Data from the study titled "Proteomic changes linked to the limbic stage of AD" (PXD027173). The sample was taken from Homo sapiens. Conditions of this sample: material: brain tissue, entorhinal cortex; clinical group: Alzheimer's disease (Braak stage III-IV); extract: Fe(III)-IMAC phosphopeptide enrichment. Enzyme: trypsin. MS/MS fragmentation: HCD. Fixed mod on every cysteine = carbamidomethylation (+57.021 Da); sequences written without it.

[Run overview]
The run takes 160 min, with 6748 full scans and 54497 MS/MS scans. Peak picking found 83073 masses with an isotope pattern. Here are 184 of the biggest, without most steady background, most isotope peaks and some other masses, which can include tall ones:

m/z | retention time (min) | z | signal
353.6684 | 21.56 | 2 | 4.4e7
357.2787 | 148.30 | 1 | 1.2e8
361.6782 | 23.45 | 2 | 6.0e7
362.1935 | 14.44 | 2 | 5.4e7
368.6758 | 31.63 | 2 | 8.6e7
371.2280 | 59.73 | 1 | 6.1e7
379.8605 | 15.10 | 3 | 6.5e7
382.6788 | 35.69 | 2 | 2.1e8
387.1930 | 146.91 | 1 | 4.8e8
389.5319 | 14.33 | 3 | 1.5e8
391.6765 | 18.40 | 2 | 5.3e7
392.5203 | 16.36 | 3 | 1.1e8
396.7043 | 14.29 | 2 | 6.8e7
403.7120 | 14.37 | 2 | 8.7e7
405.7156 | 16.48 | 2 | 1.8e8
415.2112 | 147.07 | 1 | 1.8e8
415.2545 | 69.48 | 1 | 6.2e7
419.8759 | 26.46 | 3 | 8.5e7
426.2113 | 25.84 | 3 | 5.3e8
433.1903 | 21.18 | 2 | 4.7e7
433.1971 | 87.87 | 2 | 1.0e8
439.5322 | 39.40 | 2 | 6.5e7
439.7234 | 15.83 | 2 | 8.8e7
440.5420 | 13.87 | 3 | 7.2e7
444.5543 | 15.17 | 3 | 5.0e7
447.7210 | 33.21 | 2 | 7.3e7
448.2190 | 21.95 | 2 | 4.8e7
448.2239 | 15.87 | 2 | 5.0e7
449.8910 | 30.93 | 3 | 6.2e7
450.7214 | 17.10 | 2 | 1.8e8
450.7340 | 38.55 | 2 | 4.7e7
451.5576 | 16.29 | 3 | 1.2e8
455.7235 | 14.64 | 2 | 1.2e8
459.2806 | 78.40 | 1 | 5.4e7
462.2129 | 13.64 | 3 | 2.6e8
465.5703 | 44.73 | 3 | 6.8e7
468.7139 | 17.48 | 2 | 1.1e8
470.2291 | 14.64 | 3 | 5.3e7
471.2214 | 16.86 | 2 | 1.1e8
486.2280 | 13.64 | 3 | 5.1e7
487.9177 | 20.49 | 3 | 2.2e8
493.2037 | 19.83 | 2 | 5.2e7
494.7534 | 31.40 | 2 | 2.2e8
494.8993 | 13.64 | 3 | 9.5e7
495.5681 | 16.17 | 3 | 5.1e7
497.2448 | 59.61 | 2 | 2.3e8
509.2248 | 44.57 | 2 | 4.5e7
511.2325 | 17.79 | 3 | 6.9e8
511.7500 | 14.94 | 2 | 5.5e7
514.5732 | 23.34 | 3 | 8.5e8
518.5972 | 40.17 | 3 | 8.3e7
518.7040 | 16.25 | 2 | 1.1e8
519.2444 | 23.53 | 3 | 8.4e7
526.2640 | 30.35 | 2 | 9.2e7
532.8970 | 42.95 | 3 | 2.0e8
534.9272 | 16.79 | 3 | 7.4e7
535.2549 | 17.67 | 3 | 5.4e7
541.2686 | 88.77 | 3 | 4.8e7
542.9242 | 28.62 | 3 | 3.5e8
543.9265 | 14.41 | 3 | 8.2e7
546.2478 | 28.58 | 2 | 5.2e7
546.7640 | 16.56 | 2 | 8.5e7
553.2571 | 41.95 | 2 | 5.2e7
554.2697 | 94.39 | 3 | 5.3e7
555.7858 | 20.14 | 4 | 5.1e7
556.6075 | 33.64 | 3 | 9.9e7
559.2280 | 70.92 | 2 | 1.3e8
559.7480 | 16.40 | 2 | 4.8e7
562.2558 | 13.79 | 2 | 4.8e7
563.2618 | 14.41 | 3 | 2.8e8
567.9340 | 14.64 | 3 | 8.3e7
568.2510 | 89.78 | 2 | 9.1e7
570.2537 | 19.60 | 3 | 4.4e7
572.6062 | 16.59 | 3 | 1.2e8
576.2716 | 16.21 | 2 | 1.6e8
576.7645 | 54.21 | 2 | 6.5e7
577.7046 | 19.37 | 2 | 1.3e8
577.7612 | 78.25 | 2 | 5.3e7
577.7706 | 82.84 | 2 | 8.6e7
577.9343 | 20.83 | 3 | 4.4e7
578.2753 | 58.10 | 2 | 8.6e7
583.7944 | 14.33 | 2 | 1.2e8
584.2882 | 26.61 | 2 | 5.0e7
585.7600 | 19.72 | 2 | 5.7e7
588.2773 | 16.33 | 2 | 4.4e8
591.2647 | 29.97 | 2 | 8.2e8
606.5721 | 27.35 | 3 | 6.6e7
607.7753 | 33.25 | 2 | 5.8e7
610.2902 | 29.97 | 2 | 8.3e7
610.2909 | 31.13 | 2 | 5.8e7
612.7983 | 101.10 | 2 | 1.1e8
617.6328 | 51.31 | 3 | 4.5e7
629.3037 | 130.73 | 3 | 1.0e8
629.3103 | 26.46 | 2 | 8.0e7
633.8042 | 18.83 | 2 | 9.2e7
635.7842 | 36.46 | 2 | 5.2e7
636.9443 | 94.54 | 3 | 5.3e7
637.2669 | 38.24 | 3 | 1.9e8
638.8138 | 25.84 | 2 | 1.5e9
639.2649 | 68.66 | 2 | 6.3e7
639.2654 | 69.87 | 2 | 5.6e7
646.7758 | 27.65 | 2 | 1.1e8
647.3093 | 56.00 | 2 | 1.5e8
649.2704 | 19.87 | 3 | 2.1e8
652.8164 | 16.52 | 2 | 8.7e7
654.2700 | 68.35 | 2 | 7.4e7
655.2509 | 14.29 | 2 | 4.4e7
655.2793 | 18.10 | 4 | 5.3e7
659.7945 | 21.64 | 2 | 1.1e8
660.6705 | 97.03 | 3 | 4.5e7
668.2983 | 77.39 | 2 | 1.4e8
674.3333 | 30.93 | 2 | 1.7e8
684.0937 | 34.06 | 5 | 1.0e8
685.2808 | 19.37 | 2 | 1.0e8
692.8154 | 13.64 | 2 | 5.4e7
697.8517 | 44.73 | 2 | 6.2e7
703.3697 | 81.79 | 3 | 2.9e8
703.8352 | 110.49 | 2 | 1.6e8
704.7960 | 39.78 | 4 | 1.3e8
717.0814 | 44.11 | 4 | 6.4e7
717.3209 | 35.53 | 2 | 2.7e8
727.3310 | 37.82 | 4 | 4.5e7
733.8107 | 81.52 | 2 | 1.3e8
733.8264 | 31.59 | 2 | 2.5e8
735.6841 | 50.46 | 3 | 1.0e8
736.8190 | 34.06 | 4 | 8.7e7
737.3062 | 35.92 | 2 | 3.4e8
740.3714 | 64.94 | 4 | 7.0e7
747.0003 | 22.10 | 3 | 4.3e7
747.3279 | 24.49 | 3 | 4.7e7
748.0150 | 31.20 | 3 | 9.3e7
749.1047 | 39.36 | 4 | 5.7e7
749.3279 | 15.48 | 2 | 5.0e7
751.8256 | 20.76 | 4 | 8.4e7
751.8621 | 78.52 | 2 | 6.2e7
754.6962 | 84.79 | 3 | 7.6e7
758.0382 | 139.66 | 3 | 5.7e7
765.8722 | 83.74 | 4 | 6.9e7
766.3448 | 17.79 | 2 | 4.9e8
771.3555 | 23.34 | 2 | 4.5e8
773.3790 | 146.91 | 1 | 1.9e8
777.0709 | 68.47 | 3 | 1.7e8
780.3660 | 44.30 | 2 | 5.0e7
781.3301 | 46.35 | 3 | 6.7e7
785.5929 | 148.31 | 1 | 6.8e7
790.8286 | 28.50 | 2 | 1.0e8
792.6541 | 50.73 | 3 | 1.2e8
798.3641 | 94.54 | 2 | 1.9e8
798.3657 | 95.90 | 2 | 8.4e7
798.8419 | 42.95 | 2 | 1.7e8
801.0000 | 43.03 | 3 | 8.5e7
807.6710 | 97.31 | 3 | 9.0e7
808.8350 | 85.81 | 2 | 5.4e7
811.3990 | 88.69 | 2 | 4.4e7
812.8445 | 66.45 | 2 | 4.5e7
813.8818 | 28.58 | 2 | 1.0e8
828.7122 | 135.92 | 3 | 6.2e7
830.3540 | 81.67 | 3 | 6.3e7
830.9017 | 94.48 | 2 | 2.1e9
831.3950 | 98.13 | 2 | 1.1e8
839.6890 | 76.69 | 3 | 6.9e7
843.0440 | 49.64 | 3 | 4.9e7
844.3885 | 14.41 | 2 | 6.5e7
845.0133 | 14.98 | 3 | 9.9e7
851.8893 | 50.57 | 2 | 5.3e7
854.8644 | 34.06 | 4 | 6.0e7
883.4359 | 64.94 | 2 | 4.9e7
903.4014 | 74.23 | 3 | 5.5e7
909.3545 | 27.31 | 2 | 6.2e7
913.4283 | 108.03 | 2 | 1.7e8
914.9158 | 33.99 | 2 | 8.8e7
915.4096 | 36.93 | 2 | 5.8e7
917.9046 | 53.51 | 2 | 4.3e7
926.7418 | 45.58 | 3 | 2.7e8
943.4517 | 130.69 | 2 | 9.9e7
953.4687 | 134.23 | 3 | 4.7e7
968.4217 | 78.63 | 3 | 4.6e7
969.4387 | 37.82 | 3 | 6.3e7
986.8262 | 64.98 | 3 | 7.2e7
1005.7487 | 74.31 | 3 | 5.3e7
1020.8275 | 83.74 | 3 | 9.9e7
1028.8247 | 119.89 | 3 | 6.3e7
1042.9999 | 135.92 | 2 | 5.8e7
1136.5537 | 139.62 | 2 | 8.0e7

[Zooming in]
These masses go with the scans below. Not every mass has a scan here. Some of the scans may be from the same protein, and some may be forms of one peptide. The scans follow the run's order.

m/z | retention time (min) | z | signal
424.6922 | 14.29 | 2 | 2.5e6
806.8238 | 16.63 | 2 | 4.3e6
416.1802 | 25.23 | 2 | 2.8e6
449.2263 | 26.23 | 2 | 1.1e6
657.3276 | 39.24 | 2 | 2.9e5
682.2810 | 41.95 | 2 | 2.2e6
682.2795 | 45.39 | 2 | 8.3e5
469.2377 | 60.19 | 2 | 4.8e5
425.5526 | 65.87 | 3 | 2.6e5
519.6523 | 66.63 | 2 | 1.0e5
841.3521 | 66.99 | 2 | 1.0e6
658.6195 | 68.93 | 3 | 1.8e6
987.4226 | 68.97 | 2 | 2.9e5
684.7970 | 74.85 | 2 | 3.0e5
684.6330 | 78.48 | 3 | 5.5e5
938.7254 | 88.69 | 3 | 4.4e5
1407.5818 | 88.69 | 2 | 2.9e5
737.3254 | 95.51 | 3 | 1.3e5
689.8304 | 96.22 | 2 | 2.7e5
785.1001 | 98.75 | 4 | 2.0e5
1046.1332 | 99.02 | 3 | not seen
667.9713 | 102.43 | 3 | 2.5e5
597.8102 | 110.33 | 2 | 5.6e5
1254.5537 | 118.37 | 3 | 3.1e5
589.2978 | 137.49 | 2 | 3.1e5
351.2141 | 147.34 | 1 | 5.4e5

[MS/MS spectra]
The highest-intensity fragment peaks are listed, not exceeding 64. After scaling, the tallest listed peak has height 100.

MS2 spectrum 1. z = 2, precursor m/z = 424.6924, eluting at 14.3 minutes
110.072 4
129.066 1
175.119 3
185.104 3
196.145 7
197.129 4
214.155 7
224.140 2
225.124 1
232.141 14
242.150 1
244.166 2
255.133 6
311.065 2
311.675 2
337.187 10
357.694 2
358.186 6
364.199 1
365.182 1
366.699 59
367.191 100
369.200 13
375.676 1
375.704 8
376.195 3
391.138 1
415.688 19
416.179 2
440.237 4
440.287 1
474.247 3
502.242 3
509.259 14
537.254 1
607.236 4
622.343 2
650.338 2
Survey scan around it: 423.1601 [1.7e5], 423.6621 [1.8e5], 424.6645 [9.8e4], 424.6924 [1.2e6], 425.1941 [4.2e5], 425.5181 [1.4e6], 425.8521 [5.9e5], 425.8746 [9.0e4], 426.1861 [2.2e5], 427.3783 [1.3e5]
Assigned peaks: imm. H at 110.072; y1 at 175.119; a2 at 214.155; b2-H2O at 224.140; b2-NH3 at 225.124; y2 at 232.141; b2 at 242.150; y5-H3PO4(2+) at 255.133; y6-H3PO4(2+) at 311.675; y3 at 369.200; precursor-H3PO4(2+) at 375.704; b3-H2O at 391.138; precursor-H2O(2+) at 415.688; precursor-NH3(2+) at 416.179; y4 at 440.237; y5-H3PO4 at 509.259; y5 at 607.236; y6-H3PO4 at 622.343
Best hit: QIS(ph)AHGR
Est. probability: 0.99
Protein: Serine/threonine-protein kinase DCLK2 (DCLK2, Q8N568)

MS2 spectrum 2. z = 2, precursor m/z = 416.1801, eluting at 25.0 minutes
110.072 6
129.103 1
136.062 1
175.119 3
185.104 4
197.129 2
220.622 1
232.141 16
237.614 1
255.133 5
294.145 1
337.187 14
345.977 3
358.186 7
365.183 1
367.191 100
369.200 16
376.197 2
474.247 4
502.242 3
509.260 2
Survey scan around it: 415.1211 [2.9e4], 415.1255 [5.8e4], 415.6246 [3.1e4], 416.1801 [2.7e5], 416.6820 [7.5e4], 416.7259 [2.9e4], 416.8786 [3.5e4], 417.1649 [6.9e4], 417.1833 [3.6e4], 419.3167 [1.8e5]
Against scan 1, the neutral mass is about 17.02 Da lighter. Shared peaks include scan 1's y1, y2 and y3.
Assigned peaks: imm. H at 110.072; y1 at 175.119; a2 at 197.129; y4(2+) at 220.622; y2 at 232.141; y5-H3PO4(2+) at 255.133; b3-H3PO4 at 294.145; b4-H3PO4 at 365.183; precursor-H3PO4(2+) at 367.191; y3 at 369.200; b5-H3PO4 at 502.242; y5-H3PO4 at 509.260
Best hit: (pyro)-QIS(ph)AHGR
Est. probability: 0.99
Protein: Serine/threonine-protein kinase DCLK2 (DCLK2, Q8N568)

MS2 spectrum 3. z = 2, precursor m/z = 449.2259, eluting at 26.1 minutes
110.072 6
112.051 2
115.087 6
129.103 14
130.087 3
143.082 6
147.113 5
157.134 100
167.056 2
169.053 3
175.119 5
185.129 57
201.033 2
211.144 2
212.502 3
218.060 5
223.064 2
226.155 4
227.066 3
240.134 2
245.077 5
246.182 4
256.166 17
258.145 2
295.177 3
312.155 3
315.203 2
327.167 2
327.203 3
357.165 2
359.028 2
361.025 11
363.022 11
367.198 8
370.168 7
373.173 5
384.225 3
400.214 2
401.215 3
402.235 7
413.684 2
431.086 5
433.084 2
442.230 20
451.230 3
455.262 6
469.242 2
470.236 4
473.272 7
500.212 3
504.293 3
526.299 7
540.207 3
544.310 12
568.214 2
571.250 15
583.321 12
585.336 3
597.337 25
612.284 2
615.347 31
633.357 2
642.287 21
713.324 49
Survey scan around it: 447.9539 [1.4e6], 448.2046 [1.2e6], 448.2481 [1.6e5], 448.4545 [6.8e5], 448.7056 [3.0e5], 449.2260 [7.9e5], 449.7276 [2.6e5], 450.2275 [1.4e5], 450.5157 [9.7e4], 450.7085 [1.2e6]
Assigned peaks: AA-CO internal at 115.087; y1-H2O at 129.103; y1-NH3 at 130.087; AA internal at 143.082; y1 at 147.113; a2 at 157.134; b2 at 185.129; y2 at 246.182; b3 at 256.166; y3-H3PO4 at 315.203; b4 at 327.203; y7(2+) at 357.165; y4-H3PO4 at 402.235; y5-H3PO4 at 473.272; y4 at 500.212; y6-H3PO4 at 544.310; y5 at 571.250; y7-H3PO4 at 615.347; y6 at 642.287; y7 at 713.324
Best hit: ALAAASS(ph)VK
Est. probability: 0.75
Other candidates: ALAAAS(ph)SVK (prob. 0.25)
The doubt is over which residue is modified.
Protein: Serine/threonine-protein kinase DCLK2 (DCLK2, Q8N568)

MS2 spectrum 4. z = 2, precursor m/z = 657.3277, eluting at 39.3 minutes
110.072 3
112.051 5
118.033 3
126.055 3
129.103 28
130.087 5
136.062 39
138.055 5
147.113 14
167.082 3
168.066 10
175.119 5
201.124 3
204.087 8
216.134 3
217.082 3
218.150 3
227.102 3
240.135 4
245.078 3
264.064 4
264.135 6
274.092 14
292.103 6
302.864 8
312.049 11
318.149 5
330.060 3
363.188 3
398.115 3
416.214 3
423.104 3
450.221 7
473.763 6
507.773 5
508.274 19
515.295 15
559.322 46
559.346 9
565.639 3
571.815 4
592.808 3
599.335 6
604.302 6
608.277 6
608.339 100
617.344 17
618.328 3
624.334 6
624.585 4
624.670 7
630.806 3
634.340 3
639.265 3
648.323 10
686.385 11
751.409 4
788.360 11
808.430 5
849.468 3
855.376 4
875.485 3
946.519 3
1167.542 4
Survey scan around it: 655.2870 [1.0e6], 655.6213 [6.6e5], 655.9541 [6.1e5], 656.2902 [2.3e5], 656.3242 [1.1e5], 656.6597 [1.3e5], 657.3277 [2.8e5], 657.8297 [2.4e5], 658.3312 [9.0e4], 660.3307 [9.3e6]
Assigned peaks: y1-H2O at 129.103; y1-NH3 at 130.087; y1 at 147.113; y3 at 363.188; y4 at 450.221; precursor-H3PO4(2+) at 608.339; y6 at 634.340; precursor-H2O(2+) at 648.323; y8 at 875.485; b10 at 1167.542
Best hit: T(ph)RTLQALSSEK
Est. probability: 0.80
Other candidates: TRT(ph)LQALSSEK (prob. 0.20)
The doubt is over which residue is modified.
Protein: Serine/threonine-protein kinase DCLK2 (DCLK2, Q8N568)

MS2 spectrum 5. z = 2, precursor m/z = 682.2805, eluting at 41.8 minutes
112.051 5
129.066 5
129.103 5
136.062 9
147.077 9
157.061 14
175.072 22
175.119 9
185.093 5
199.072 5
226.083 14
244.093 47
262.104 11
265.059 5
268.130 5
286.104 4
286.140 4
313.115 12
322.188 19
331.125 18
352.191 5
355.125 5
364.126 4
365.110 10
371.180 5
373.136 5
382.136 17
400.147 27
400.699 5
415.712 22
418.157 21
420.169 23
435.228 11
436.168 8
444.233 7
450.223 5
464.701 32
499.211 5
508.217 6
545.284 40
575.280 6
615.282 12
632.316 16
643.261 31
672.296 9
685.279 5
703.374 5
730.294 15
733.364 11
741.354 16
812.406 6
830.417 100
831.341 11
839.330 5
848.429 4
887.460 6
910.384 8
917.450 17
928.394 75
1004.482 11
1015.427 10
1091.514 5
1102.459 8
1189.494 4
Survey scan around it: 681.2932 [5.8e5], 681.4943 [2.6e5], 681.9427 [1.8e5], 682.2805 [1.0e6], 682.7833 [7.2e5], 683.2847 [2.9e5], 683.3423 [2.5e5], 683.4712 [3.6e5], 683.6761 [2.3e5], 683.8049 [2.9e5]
Assigned peaks: a2 at 147.077; b2-H2O at 157.061; b2 at 175.072; y1 at 175.119; SP internal at 185.093; b3-H2O at 244.093; b3 at 262.104; SPT-H2O internal at 268.130; SPT internal at 286.140; y2 at 322.188; b4-H2O at 331.125; y8-H3PO4(2+) at 415.712; b5-H2O at 418.157; b5 at 436.168; y8(2+) at 464.701; y9-H2O(2+) at 499.211; y9(2+) at 508.217; y5-H3PO4 at 545.284; y6-H3PO4 at 632.316; y5 at 643.261; y6 at 730.294; y7-H3PO4 at 733.364; y8-H3PO4 at 830.417; y7 at 831.341; y8-H2O at 910.384; y9-H3PO4 at 917.450; y8 at 928.394; y10-H3PO4 at 1004.482; y9 at 1015.427; y11-H3PO4 at 1091.514; y10 at 1102.459; y11 at 1189.494
Best hit: SSSSSPTSPGS(ph)FR
Est. probability: 0.99
Protein: Serine/threonine-protein kinase DCLK2 (DCLK2, Q8N568)

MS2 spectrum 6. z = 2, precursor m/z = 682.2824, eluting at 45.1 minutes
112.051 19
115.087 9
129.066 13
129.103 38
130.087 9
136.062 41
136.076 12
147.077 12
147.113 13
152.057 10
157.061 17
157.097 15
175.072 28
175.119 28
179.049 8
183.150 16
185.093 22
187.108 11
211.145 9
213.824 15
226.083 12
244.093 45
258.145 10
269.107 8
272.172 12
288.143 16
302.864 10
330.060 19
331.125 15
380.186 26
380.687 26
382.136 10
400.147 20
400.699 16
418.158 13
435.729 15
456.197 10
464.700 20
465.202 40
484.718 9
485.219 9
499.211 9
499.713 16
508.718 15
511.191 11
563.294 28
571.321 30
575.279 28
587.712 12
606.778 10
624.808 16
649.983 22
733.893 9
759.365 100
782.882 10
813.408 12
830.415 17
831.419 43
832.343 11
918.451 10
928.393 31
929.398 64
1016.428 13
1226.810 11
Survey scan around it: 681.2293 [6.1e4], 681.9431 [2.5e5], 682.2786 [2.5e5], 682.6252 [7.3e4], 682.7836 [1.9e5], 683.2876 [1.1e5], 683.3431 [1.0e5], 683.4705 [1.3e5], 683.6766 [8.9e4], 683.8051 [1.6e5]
Same precursor as scan 5, but 3 min later. A modification may sit on another residue here, which would move the fragments between the two sites. Shared peaks include that scan's b2, y1, y8 and y8(2+).
Assigned peaks: a2 at 147.077; b2-H2O at 157.061; b2 at 175.072; y1 at 175.119; b3-H2O at 244.093; b4-H2O at 331.125; b5-H2O at 418.158; y8(2+) at 464.700; y9-H2O(2+) at 499.211; y5 at 563.294; y8-H3PO4 at 830.415; y8 at 928.393
Best hit: SSSSSPTS(ph)PGSFR
Est. probability: 0.80
Other candidates: SSSSSPT(ph)SPGSFR (prob. 0.05)
The doubt is over which residue is modified.
Protein: Serine/threonine-protein kinase DCLK2 (DCLK2, Q8N568)

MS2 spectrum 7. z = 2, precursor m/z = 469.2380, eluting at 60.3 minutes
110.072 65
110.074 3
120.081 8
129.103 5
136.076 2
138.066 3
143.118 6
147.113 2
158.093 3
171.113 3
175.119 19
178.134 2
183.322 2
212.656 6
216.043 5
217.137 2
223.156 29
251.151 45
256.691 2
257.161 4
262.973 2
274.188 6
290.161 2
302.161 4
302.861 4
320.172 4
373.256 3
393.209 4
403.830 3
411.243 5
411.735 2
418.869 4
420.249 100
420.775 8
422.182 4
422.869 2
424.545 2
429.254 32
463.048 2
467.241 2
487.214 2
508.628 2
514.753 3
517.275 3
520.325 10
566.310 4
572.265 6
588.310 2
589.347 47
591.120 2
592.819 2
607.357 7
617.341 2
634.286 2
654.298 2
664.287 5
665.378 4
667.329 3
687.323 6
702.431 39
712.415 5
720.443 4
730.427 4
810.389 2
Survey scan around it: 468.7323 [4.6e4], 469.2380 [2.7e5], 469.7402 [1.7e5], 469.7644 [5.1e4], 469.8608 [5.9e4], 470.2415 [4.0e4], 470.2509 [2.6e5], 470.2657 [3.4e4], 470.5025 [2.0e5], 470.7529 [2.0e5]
Assigned peaks: imm. H at 110.072; imm. F at 120.081; y1-NH3 at 158.093; y1 at 175.119; a2 at 223.156; b2 at 251.151; y2-NH3 at 257.161; y2 at 274.188; b3-H3PO4 at 320.172; y3 at 373.256; precursor-H3PO4(2+) at 420.249; b4-H3PO4 at 467.241; y4 at 520.325; b5-H3PO4 at 566.310; y5-H3PO4 at 589.347; b5 at 664.287; b6-H3PO4 at 665.378; y5 at 687.323; y6-H3PO4 at 702.431
Best hit: HLS(ph)FVVR
Est. probability: 0.99
Protein: Ubiquitin carboxyl-terminal hydrolase 9X (USP9X, Q93008)

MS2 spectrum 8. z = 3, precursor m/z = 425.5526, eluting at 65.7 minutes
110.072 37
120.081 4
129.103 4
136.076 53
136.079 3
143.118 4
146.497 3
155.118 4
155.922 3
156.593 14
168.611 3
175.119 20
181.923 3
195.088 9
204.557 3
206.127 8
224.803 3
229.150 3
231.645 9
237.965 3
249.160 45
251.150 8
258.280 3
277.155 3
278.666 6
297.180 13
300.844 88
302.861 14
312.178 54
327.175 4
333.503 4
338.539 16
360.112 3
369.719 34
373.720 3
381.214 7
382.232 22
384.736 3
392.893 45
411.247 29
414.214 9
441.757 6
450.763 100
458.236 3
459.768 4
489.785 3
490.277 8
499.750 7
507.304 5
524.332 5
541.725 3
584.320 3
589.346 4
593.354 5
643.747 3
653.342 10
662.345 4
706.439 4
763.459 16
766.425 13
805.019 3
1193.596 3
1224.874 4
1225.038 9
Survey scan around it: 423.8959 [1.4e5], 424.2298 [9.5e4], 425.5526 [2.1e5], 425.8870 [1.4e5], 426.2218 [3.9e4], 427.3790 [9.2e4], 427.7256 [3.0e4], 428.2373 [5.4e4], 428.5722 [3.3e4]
Assigned peaks: imm. H at 110.072; imm. Y at 136.076; y2(2+) at 156.593; y1 at 175.119; HG internal at 195.088; y3(2+) at 206.127; a2 at 249.160; LH internal at 251.150; b2 at 277.155; y5-H3PO4(2+) at 297.180; y2 at 312.178; b6-H3PO4(2+) at 327.175; y8(3+) at 333.503; y7-H3PO4(2+) at 382.232; precursor-H3PO4(3+) at 392.893; y3 at 411.247; b3 at 414.214; y8-H3PO4(2+) at 450.763; y8(2+) at 499.750; y4-NH3 at 507.304; y4 at 524.332; b5 at 584.320; y5-H3PO4 at 593.354; b6-H3PO4 at 653.342; y6-H3PO4 at 706.439; y7-H3PO4 at 763.459; b7-H3PO4 at 766.425
Best hit: YLHGLS(ph)IVHR
Est. probability: 0.99
Protein: Serine/threonine-protein kinase DCLK2 (DCLK2, Q8N568)

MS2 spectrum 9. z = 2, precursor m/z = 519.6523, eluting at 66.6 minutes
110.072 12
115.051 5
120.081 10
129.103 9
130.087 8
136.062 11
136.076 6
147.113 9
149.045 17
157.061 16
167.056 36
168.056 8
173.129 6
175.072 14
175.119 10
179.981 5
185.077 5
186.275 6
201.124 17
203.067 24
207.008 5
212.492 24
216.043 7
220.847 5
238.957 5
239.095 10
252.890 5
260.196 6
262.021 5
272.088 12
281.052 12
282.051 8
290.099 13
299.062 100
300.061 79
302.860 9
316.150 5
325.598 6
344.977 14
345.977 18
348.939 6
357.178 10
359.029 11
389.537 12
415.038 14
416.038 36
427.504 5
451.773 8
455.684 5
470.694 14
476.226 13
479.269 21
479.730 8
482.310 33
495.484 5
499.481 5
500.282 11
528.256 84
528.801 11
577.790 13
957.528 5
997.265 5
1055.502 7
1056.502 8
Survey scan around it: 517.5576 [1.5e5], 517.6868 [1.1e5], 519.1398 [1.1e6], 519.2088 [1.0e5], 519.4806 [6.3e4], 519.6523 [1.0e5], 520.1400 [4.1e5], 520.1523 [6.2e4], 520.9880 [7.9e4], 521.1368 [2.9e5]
Assigned peaks: -
Best hit: no peptide assigned

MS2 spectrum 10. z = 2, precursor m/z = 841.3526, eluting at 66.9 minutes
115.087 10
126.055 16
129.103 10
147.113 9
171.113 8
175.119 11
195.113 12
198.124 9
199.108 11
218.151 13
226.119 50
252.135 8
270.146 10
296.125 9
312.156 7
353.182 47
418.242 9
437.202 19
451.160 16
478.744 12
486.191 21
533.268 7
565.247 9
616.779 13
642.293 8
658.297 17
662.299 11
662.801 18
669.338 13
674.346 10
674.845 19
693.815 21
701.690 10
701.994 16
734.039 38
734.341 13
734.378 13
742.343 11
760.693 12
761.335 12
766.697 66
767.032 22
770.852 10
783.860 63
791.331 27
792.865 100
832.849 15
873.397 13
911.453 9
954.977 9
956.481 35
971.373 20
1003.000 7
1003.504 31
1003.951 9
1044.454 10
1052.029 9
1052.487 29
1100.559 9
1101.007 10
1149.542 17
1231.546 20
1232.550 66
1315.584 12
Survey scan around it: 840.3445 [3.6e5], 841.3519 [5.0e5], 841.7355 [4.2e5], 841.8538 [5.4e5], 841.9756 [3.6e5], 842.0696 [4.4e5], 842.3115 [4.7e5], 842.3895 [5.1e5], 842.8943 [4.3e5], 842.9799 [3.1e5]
Assigned peaks: a2 at 171.113; y1 at 175.119; b2 at 199.108; b3-H2O at 252.135; b3 at 270.146; b4-H3PO4 at 353.182; y4 at 418.242; b4 at 451.160; y5 at 533.268; y11 at 1231.546
Best hit: TPAT(ph)PEEDLDDATAR
Est. probability: 0.85
Protein: Janus kinase and microtubule-interacting protein 1 (JAKMIP1, Q96N16)

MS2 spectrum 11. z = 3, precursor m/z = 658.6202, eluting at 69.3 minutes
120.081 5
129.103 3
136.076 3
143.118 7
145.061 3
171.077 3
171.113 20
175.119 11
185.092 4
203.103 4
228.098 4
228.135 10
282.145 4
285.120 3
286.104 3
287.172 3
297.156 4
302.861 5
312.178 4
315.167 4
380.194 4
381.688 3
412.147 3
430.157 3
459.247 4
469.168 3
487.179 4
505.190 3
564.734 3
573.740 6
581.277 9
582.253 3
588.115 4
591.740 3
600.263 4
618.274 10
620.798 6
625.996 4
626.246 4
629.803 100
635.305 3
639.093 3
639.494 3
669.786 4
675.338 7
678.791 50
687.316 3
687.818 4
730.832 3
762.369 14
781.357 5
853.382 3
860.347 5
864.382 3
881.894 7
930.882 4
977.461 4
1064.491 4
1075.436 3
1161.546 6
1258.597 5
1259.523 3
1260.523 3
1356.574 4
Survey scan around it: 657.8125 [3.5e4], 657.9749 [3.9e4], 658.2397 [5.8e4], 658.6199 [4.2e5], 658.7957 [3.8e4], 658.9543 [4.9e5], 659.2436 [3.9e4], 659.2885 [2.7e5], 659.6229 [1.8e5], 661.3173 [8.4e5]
Assigned peaks: imm. F at 120.081; a2 at 143.118; GS internal at 145.061; b2 at 171.113; y1 at 175.119; PS internal at 185.092; b3 at 228.135; PPS internal at 282.145; a4 at 287.172; b4-H2O at 297.156; y2 at 312.178; b4 at 315.167; y6-H3PO4(2+) at 381.688; y3 at 459.247; y10-H3PO4(2+) at 581.277; b7-H2O at 600.263; b7 at 618.274; y4 at 626.246; y11-H3PO4(2+) at 629.803; y11-H2O(2+) at 669.786; y5-H3PO4 at 675.338; y11(2+) at 678.791; y12-H3PO4(2+) at 687.316; y12-H3PO4(2+)+i at 687.818; y13-H3PO4(2+) at 730.832; y6-H3PO4 at 762.369; y14-H3PO4(2+) at 781.357; y16-H3PO4(2+) at 853.382; y6 at 860.347; y17-H3PO4(2+) at 881.894; y17(2+) at 930.882; y8-H3PO4 at 977.461; y9-H3PO4 at 1064.491; y8 at 1075.436; y10-H3PO4 at 1161.546; y11-H3PO4 at 1258.597; y10 at 1259.523; y10+i at 1260.523; y11 at 1356.574
Best hit: LGGSTSDPPSSQSFS(ph)FHR
Est. probability: 0.98
Protein: Beta-1-syntrophin (SNTB1, Q13884)

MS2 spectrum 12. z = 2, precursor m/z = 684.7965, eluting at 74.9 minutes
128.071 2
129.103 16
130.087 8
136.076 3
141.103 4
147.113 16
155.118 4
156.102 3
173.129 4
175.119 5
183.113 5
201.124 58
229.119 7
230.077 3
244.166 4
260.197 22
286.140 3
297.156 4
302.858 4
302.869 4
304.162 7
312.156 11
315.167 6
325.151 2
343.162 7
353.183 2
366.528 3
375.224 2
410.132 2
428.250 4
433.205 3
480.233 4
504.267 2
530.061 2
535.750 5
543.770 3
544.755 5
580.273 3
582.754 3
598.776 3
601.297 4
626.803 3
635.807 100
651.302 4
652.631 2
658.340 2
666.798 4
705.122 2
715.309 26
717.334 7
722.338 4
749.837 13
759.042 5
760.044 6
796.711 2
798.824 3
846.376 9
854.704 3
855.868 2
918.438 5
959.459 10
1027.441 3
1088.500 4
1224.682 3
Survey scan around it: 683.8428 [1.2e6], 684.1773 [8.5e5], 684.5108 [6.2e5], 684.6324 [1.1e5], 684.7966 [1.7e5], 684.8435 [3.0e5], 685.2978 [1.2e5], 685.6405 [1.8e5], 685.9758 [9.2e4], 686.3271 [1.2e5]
Assigned peaks: y1 at 175.119; b2-H3PO4 at 183.113; y2 at 304.162; b3-H3PO4 at 312.156; b3 at 410.132; y3 at 433.205; y7(2+) at 480.233; y8-H2O(2+) at 535.750; y8(2+) at 544.755; y4 at 580.273; y9(2+) at 601.297; precursor-H3PO4(2+) at 635.807; y5 at 717.334; y6 at 846.376; y7 at 959.459; y8 at 1088.500
Best hit: S(ph)IELEHFEER
Est. probability: 0.99
Protein: Serine/threonine-protein kinase DCLK2 (DCLK2, Q8N568)

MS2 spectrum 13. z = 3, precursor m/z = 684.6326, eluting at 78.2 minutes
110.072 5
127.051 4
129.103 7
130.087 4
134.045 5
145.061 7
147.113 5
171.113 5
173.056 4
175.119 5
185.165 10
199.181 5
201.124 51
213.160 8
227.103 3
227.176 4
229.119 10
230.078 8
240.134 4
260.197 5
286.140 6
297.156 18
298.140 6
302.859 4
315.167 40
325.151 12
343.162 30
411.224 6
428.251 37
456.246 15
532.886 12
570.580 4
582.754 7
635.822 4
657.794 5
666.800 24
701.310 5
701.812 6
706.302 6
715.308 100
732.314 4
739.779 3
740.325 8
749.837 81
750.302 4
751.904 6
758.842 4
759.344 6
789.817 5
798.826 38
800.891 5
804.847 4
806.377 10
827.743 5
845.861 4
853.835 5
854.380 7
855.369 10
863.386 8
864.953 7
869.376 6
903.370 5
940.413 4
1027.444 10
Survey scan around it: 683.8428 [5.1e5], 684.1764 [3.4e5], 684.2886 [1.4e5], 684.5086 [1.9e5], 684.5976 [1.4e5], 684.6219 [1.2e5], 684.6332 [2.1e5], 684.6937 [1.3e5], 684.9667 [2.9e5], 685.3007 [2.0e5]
Assigned peaks: imm. H at 110.072; a2 at 145.061; b2 at 173.056; y1 at 175.119; b3 at 230.078; N(deam)GL internal at 286.140; a4 at 315.167; b4-H2O at 325.151; b4 at 343.162; a5 at 428.251; b5 at 456.246; y9(2+) at 582.754; y11-H2O(2+) at 657.794; y11(2+) at 666.800; y12-H3PO4(2+) at 701.310; y12-H3PO4(2+)+i at 701.812; y5 at 732.314; y13-H3PO4(2+) at 749.837; y12(2+) at 750.302; y13-H2O(2+) at 789.817; y13(2+) at 798.826; y14-H3PO4(2+) at 806.377; y14(2+) at 855.369; y6 at 869.376; y7 at 940.413; y8 at 1027.444
Best hit: GN(deam)GLIPS(ph)PAHSAHCSFYR
Est. probability: 0.90
Protein: Serine/threonine-protein kinase DCLK2 (DCLK2, Q8N568)

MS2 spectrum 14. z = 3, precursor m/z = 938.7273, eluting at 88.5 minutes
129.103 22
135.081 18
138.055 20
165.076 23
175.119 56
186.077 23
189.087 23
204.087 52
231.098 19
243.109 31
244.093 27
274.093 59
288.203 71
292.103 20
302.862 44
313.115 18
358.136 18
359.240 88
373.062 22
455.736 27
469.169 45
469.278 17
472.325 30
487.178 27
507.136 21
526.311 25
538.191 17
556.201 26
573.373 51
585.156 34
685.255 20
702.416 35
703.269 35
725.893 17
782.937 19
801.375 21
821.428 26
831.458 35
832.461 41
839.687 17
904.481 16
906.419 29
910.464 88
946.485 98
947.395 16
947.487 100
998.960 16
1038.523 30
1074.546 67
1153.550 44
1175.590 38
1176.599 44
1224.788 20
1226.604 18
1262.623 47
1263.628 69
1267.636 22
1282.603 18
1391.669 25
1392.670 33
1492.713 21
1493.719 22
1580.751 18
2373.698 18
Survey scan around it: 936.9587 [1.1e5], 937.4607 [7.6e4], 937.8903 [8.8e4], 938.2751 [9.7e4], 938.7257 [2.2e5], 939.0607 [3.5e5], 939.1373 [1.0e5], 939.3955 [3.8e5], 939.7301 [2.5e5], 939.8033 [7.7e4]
Assigned peaks: y1 at 175.119; b3-H3PO4 at 244.093; y2 at 288.203; b4-H3PO4 at 358.136; y3 at 359.240; y4 at 472.325; b5-H3PO4 at 487.178; y5 at 573.373; b5 at 585.156; y6 at 702.416; y7 at 831.458; y8 at 946.485; y8+i at 947.487; y9 at 1074.546; y10 at 1175.590; y10+i at 1176.599; y11 at 1262.623; y11+i at 1263.628; y12 at 1391.669; y12+i at 1392.670; y13 at 1492.713; y13+i at 1493.719
Best hit: SS(ph)SNESFSSNQSTESTQDEETLALR
Est. probability: 0.40
Other candidates: SSS(ph)NESFSSNQSTESTQDEETLALR (prob. 0.35); S(ph)SSNESFSSNQSTESTQDEETLALR (prob. 0.15)
The doubt is over which residue is modified.
Protein: Uncharacterized protein KIAA0513 (KIAA0513, O60268)

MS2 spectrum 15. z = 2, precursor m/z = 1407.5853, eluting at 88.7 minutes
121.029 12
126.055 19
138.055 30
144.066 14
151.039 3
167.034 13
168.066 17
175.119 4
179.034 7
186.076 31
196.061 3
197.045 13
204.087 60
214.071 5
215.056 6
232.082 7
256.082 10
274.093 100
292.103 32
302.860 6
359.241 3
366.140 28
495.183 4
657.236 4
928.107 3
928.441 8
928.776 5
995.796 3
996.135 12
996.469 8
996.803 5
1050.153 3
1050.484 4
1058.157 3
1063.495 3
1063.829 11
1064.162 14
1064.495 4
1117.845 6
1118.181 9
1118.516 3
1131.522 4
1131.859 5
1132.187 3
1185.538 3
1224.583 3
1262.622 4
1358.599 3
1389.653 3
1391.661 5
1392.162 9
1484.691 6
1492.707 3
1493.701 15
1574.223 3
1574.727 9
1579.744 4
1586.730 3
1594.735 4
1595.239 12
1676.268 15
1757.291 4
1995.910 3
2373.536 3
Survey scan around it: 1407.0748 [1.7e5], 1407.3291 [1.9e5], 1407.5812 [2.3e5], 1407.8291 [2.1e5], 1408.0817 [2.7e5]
Assigned peaks: y1 at 175.119; y3 at 359.241; y11 at 1262.622; precursor-H3PO4(2+) at 1358.599; y12 at 1391.661; y13 at 1492.707; y14 at 1579.744; y18 at 1995.910
Best hit: S(ph)SSNESFSSNQSTESTQDEETLALR
Est. probability: 0.80
Other candidates: SSSNES(ph)FSSNQSTESTQDEETLALR (prob. 0.05)
The doubt is over which residue is modified.
Protein: Uncharacterized protein KIAA0513 (KIAA0513, O60268)

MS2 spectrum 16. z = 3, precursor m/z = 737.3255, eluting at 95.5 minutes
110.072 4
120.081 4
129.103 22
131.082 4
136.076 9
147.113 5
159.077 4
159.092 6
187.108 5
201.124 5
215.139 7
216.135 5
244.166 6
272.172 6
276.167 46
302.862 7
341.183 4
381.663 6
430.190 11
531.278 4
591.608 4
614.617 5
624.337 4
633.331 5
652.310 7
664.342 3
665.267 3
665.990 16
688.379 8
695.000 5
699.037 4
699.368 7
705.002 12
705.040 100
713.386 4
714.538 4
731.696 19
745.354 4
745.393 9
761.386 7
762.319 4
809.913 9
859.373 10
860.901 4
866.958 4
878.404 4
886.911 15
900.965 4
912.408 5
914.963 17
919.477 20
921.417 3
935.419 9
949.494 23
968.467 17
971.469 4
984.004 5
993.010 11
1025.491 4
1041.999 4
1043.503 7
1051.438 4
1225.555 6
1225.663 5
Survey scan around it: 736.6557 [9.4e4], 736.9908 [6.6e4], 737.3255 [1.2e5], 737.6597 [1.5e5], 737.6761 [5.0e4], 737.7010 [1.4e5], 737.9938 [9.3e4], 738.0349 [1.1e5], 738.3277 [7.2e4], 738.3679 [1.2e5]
Assigned peaks: imm. W at 159.092; y2 at 272.172; y6(2+) at 381.663; y7(2+) at 430.190; y6-H3PO4 at 664.342; y5 at 665.267; y6 at 762.319; y7 at 859.373; b8 at 878.404; b9 at 935.419
Best hit: KGS(ph)PVSEIGWETPPPES(ph)PR
Est. probability: 0.60
Other candidates: KGSPVS(ph)EIGWETPPPES(ph)PR (prob. 0.25)
The doubt is over which residue is modified.
Protein: Beta-1-syntrophin (SNTB1, Q13884)

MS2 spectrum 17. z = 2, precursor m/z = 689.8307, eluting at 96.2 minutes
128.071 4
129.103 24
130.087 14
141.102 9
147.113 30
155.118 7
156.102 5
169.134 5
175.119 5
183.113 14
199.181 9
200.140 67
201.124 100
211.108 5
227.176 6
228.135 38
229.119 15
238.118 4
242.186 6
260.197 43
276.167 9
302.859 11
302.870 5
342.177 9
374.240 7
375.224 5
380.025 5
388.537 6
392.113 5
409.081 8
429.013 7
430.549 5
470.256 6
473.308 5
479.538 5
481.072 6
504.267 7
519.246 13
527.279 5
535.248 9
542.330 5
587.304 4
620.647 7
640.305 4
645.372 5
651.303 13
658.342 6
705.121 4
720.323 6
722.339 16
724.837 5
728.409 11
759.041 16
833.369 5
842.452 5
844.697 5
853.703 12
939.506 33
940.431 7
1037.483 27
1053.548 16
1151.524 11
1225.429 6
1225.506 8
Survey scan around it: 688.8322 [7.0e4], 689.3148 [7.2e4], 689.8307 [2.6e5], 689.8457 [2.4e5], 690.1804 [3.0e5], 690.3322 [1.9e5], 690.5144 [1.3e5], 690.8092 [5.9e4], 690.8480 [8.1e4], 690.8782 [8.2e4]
Assigned peaks: y1-H2O at 129.103; y1-NH3 at 130.087; y1 at 147.113; a2 at 200.140; b2-NH3 at 211.108; b2 at 228.135; y2-H2O at 242.186; y2 at 260.197; b3 at 342.177; y3 at 374.240; y8-H3PO4(2+) at 470.256; y4 at 473.308; y8(2+) at 519.246; y9-H3PO4(2+) at 527.279; y5-H3PO4 at 542.330; y5 at 640.305; y6-H3PO4 at 728.409; y7-H3PO4 at 842.452; y8-H3PO4 at 939.506; y7 at 940.431; y8 at 1037.483; y9-H3PO4 at 1053.548; y9 at 1151.524
Best hit: NINPNWS(ph)VNIK
Est. probability: 0.99
Protein: Serine/threonine-protein kinase DCLK2 (DCLK2, Q8N568)

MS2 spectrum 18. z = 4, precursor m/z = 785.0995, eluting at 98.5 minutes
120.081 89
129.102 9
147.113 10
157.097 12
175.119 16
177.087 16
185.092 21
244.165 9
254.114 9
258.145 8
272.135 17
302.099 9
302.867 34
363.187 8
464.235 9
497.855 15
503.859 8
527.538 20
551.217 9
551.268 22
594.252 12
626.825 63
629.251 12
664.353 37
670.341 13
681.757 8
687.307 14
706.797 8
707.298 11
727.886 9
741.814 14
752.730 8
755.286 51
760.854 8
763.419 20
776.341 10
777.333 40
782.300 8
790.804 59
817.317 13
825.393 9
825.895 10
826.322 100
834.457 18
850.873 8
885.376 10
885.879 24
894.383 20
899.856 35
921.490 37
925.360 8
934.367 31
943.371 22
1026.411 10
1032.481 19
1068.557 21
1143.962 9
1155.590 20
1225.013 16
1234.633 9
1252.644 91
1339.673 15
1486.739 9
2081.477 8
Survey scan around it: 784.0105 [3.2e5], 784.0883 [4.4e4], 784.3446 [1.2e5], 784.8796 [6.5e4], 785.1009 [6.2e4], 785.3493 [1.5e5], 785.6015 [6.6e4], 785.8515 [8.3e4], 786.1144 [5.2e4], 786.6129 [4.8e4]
Assigned peaks: imm. F at 120.081; y1-H2O at 129.102; y1 at 147.113; SP-CO internal at 157.097; SP internal at 185.092; y2-H2O at 258.145; b2 at 272.135; y3 at 363.187; y4 at 464.235; b14(3+) at 503.859; b15(3+) at 527.538; b16(3+) at 551.217; y5 at 551.268; y12(2+) at 626.825; b18(3+) at 629.251; y6 at 664.353; y13(2+) at 670.341; b13-H2O(2+) at 681.757; b15-H3PO4(2+) at 741.814; b14(2+) at 755.286; y7 at 763.419; b16-H3PO4(2+) at 777.333; b15(2+) at 790.804; b16-H2O(2+) at 817.317; b16(2+) at 826.322; y8 at 834.457; b17-H3PO4(2+) at 850.873; b18-H3PO4(2+) at 894.383; b17(2+) at 899.856; y9 at 921.490; b18-H2O(2+) at 934.367; b18(2+) at 943.371; b20-H2O(2+) at 1026.411; y10 at 1068.557; y11 at 1155.590; y12-H2O at 1234.633; y12 at 1252.644; y13 at 1339.673; y14 at 1486.739
Best hit: RN(deam)GS(ph)ETHTGNTGSEAAFSPSFSAVISTSEK
Est. probability: 0.90
Protein: Inositol polyphosphate 1-phosphatase (INPP1, P49441)

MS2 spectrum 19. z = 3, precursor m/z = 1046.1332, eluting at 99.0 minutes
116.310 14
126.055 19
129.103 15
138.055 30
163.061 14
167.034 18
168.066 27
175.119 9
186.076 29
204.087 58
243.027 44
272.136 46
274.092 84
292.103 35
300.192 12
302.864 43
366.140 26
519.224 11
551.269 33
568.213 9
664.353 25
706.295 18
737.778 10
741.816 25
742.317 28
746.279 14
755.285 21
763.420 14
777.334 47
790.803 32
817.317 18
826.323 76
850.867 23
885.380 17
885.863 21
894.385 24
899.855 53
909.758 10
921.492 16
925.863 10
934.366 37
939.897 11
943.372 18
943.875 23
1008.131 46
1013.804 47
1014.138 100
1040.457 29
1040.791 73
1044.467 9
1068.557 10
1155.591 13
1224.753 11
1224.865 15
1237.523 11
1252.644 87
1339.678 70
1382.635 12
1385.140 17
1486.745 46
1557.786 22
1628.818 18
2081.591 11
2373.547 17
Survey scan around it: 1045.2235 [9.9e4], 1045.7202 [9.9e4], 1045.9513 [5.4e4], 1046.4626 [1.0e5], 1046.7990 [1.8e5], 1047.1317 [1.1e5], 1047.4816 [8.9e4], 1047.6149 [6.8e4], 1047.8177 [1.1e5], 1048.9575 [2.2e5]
Assigned peaks: y1-H2O at 129.103; VIS internal at 300.192; y5 at 551.269; y6 at 664.353; b14-NH3(2+) at 746.279; y7 at 763.420; b16-NH3(2+) at 817.317; y9 at 921.492; b18-NH3(2+) at 934.366; precursor-NH3(3+) at 1040.457; precursor-NH3(3+)+i at 1040.791; y10 at 1068.557; y11 at 1155.591; y12 at 1252.644; y13 at 1339.678; y14 at 1486.745; y15 at 1557.786; y16 at 1628.818
Best hit: RNGS(ph)ETHTGNTGSEAAFSPSFSAVISTSEK
Est. probability: 0.25
Other candidates: RNGSET(ph)HTGNTGSEAAFSPSFSAVISTSEK (prob. 0.20); RNGSETHTGNTGS(ph)EAAFSPSFSAVISTSEK (prob. 0.15); RNGSETHT(ph)GNTGSEAAFSPSFSAVISTSEK (prob. 0.15)
The doubt is over which residue is modified.
Protein: Inositol polyphosphate 1-phosphatase (INPP1, P49441), if the peptide is right

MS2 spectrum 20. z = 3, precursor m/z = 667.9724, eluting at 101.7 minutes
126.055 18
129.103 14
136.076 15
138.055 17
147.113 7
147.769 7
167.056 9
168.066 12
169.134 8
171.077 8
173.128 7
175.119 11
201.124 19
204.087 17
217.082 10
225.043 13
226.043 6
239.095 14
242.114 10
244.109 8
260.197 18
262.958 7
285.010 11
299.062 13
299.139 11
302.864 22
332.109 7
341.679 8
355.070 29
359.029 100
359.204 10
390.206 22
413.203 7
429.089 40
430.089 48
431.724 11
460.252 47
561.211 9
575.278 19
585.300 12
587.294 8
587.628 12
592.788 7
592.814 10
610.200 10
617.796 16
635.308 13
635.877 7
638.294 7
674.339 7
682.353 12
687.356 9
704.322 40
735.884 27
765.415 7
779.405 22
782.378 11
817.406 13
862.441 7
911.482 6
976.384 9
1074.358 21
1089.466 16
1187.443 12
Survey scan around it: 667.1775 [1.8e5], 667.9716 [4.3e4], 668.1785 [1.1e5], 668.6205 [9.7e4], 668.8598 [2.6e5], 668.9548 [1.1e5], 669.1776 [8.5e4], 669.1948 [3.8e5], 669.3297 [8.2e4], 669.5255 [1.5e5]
Assigned peaks: y1 at 175.119; b3 at 242.114; y6(2+) at 341.679; y3 at 359.204; y7(2+) at 390.206; y8-H3PO4(2+) at 431.724; y5 at 585.300; y11-H3PO4(2+) at 617.796; precursor-H3PO4(3+) at 635.308; y12-H3PO4(2+) at 674.339; y6 at 682.353; y7 at 779.405; y14-H3PO4(2+) at 782.378; y8-H3PO4 at 862.441; y9 at 1089.466
Best hit: GSPVSEIGWET(ph)PPPESPR
Est. probability: 0.99
Protein: Beta-1-syntrophin (SNTB1, Q13884)

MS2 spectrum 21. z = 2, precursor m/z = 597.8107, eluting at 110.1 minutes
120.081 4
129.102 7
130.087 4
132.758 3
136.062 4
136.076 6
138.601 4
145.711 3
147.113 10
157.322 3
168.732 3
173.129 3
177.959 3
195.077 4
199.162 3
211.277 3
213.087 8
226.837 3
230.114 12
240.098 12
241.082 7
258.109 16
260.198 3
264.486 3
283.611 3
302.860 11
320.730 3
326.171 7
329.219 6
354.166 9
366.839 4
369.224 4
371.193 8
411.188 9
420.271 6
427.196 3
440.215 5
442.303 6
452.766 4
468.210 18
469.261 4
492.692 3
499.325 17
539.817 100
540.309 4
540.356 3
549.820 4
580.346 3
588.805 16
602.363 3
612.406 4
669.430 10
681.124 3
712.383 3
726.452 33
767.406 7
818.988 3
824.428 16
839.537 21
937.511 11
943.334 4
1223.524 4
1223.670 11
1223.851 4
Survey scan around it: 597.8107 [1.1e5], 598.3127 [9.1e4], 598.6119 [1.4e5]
Assigned peaks: y1-H2O at 129.102; y1-NH3 at 130.087; y1 at 147.113; a2 at 230.114; b2-H2O at 240.098; b2-NH3 at 241.082; b2 at 258.109; y2 at 260.198; y3-H3PO4 at 329.219; b3-NH3 at 354.166; b3 at 371.193; b4-NH3 at 411.188; y9-H3PO4(2+) at 420.271; y3 at 427.196; y4-H3PO4 at 442.303; b5-NH3 at 468.210; y9(2+) at 469.261; y5-H3PO4 at 499.325; precursor-H2O(2+) at 588.805; y6-H3PO4 at 612.406; y7-H3PO4 at 669.430; y8-H3PO4 at 726.452; y7 at 767.406; y8 at 824.428; y9-H3PO4 at 839.537; y9 at 937.511
Best hit: QELGGLGIS(ph)IK
Est. probability: 0.99
Protein: Beta-1-syntrophin (SNTB1, Q13884)

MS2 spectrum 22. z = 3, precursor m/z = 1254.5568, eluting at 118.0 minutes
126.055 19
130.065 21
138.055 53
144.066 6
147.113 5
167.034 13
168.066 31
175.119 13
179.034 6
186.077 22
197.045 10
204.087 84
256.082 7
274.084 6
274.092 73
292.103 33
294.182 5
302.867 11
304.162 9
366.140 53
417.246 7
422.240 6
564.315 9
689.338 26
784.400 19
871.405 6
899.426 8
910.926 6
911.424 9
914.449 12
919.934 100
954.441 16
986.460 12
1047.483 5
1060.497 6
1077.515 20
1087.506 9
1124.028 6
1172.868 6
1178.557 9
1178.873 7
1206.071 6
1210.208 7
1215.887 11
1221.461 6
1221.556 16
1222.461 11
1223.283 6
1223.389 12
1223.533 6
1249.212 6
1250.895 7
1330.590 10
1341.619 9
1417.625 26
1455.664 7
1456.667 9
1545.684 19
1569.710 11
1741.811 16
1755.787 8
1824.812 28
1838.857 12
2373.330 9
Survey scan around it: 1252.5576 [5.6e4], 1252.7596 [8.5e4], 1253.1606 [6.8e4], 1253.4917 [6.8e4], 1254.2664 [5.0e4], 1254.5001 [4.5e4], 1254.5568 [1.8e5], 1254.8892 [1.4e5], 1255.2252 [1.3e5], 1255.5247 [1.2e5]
Assigned peaks: y1 at 175.119; PPV internal at 294.182; y2 at 304.162; y3 at 417.246; PPVQ internal at 422.240; y4 at 564.315; b6 at 689.338; y6 at 784.400; y7 at 899.426; y16-H3PO4(2+) at 910.926; y16-H3PO4(2+)+i at 911.424; b8 at 914.449; y17-H3PO4(2+) at 954.441; y8 at 986.460; y18-H3PO4(2+) at 1047.483; b9 at 1077.515; y9 at 1087.506; b10 at 1178.557; precursor-H3PO4(3+) at 1221.556; y11 at 1330.590; b11 at 1341.619; b12 at 1455.664; b12+i at 1456.667; b13 at 1569.710; b14 at 1755.787; b15-H2O at 1824.812
Best hit: RPYTGNPQYTYNNWSPPVQS(ph)NETSN(deam)GYFLER with an M+1 precursor
Est. probability: 0.90
Protein: Ubiquitin carboxyl-terminal hydrolase 9X (USP9X, Q93008)

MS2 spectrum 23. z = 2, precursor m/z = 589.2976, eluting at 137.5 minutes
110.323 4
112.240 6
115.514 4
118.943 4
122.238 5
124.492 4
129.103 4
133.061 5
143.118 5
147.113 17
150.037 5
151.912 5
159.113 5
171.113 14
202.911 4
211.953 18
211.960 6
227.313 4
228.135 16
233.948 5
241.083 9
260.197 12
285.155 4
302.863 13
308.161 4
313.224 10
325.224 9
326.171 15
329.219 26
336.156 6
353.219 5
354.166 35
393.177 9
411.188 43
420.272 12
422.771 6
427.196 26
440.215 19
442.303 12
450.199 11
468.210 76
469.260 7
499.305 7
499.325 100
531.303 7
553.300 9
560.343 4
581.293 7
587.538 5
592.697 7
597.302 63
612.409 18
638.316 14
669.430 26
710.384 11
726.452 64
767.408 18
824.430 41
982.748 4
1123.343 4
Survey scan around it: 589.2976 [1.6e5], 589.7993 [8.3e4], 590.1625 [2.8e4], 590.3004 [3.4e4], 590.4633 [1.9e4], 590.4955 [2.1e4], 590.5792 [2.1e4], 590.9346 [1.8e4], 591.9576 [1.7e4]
Compared with scan 21, this peptide measures about 17.03 Da lighter. Recurring here: scan 21's y1, y2, y3, y7, y8 and y9(2+). Shifted by that mass: that scan's b2 to 241.083, b3 to 354.166.
Assigned peaks: y1-H2O at 129.103; LG-CO internal at 143.118; y1 at 147.113; LG internal at 171.113; LGG internal at 228.135; b2 at 241.083; y2 at 260.197; GGLG internal at 285.155; a3 at 326.171; y3-H3PO4 at 329.219; b3-H2O at 336.156; b3 at 354.166; b4-H2O at 393.177; b4 at 411.188; y9-H3PO4(2+) at 420.272; y3 at 427.196; a5 at 440.215; y4-H3PO4 at 442.303; b5-H2O at 450.199; b5 at 468.210; y9(2+) at 469.260; y5-H3PO4 at 499.325; a6 at 553.300; b6 at 581.293; y5 at 597.302; y6-H3PO4 at 612.409; b7 at 638.316; y7-H3PO4 at 669.430; y6 at 710.384; y8-H3PO4 at 726.452; y7 at 767.408; y8 at 824.430
Best hit: (pyro)-QELGGLGIS(ph)IK
Est. probability: 0.99
Protein: Beta-1-syntrophin (SNTB1, Q13884)

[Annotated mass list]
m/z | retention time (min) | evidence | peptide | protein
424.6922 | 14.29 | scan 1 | QIS(ph)AHGR | DCLK2
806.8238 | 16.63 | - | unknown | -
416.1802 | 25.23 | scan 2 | (pyro)-QIS(ph)AHGR | DCLK2
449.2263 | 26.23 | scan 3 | ALAAASS(ph)VK (site uncertain) | DCLK2
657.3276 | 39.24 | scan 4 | T(ph)RTLQALSSEK (site uncertain) | DCLK2
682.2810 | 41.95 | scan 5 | SSSSSPTSPGS(ph)FR | DCLK2
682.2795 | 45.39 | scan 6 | SSSSSPTS(ph)PGSFR (site uncertain) | DCLK2
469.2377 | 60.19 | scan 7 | HLS(ph)FVVR | USP9X
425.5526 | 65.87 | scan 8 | YLHGLS(ph)IVHR | DCLK2
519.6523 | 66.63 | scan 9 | unknown | -
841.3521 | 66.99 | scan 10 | TPAT(ph)PEEDLDDATAR | JAKMIP1
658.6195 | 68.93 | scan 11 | LGGSTSDPPSSQSFS(ph)FHR | SNTB1
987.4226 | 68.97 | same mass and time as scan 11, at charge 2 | LGGSTSDPPSSQSFS(ph)FHR | SNTB1
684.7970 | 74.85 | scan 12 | S(ph)IELEHFEER | DCLK2
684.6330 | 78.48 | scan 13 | GN(deam)GLIPS(ph)PAHSAHCSFYR | DCLK2
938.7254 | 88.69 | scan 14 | SS(ph)SNESFSSNQSTESTQDEETLALR (site uncertain) | KIAA0513
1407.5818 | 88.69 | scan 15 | S(ph)SSNESFSSNQSTESTQDEETLALR (site uncertain) | KIAA0513
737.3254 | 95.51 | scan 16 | KGS(ph)PVSEIGWETPPPES(ph)PR (site uncertain) | SNTB1
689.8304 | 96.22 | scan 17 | NINPNWS(ph)VNIK | DCLK2
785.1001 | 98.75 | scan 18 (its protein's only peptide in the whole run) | RN(deam)GS(ph)ETHTGNTGSEAAFSPSFSAVISTSEK | INPP1 (rests on one peptide)
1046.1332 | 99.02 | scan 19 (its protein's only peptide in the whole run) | RNGS(ph)ETHTGNTGSEAAFSPSFSAVISTSEK (only a guess) | INPP1, if the peptide is right (rests on one peptide)
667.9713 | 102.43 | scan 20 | GSPVSEIGWET(ph)PPPESPR | SNTB1
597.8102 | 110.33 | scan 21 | QELGGLGIS(ph)IK | SNTB1
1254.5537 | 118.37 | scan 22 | RPYTGNPQYTYNNWSPPVQS(ph)NETSN(deam)GYFLER with an M+1 precursor | USP9X
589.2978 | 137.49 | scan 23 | (pyro)-QELGGLGIS(ph)IK | SNTB1
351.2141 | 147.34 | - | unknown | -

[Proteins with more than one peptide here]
- Scans 1, 2, 3, 4, 5, 6, 8, 12, 13 and 17: 8 peptides of Serine/threonine-protein kinase DCLK2 (DCLK2, Q8N568). These scans cover residues 6-15, 41-69, 160-170, 176-184, 337-349, 353-359 and 505-514 of its 766 residues.
- Scans 7 and 22: 2 peptides of Ubiquitin carboxyl-terminal hydrolase 9X (USP9X, Q93008). These scans cover residues 885-891 and 2429-2459 of its 2554 residues.
- Scans 11, 16, 20, 21 and 23: 4 peptides of Beta-1-syntrophin (SNTB1, Q13884). These scans cover residues 118-128 and 203-239 of its 538 residues.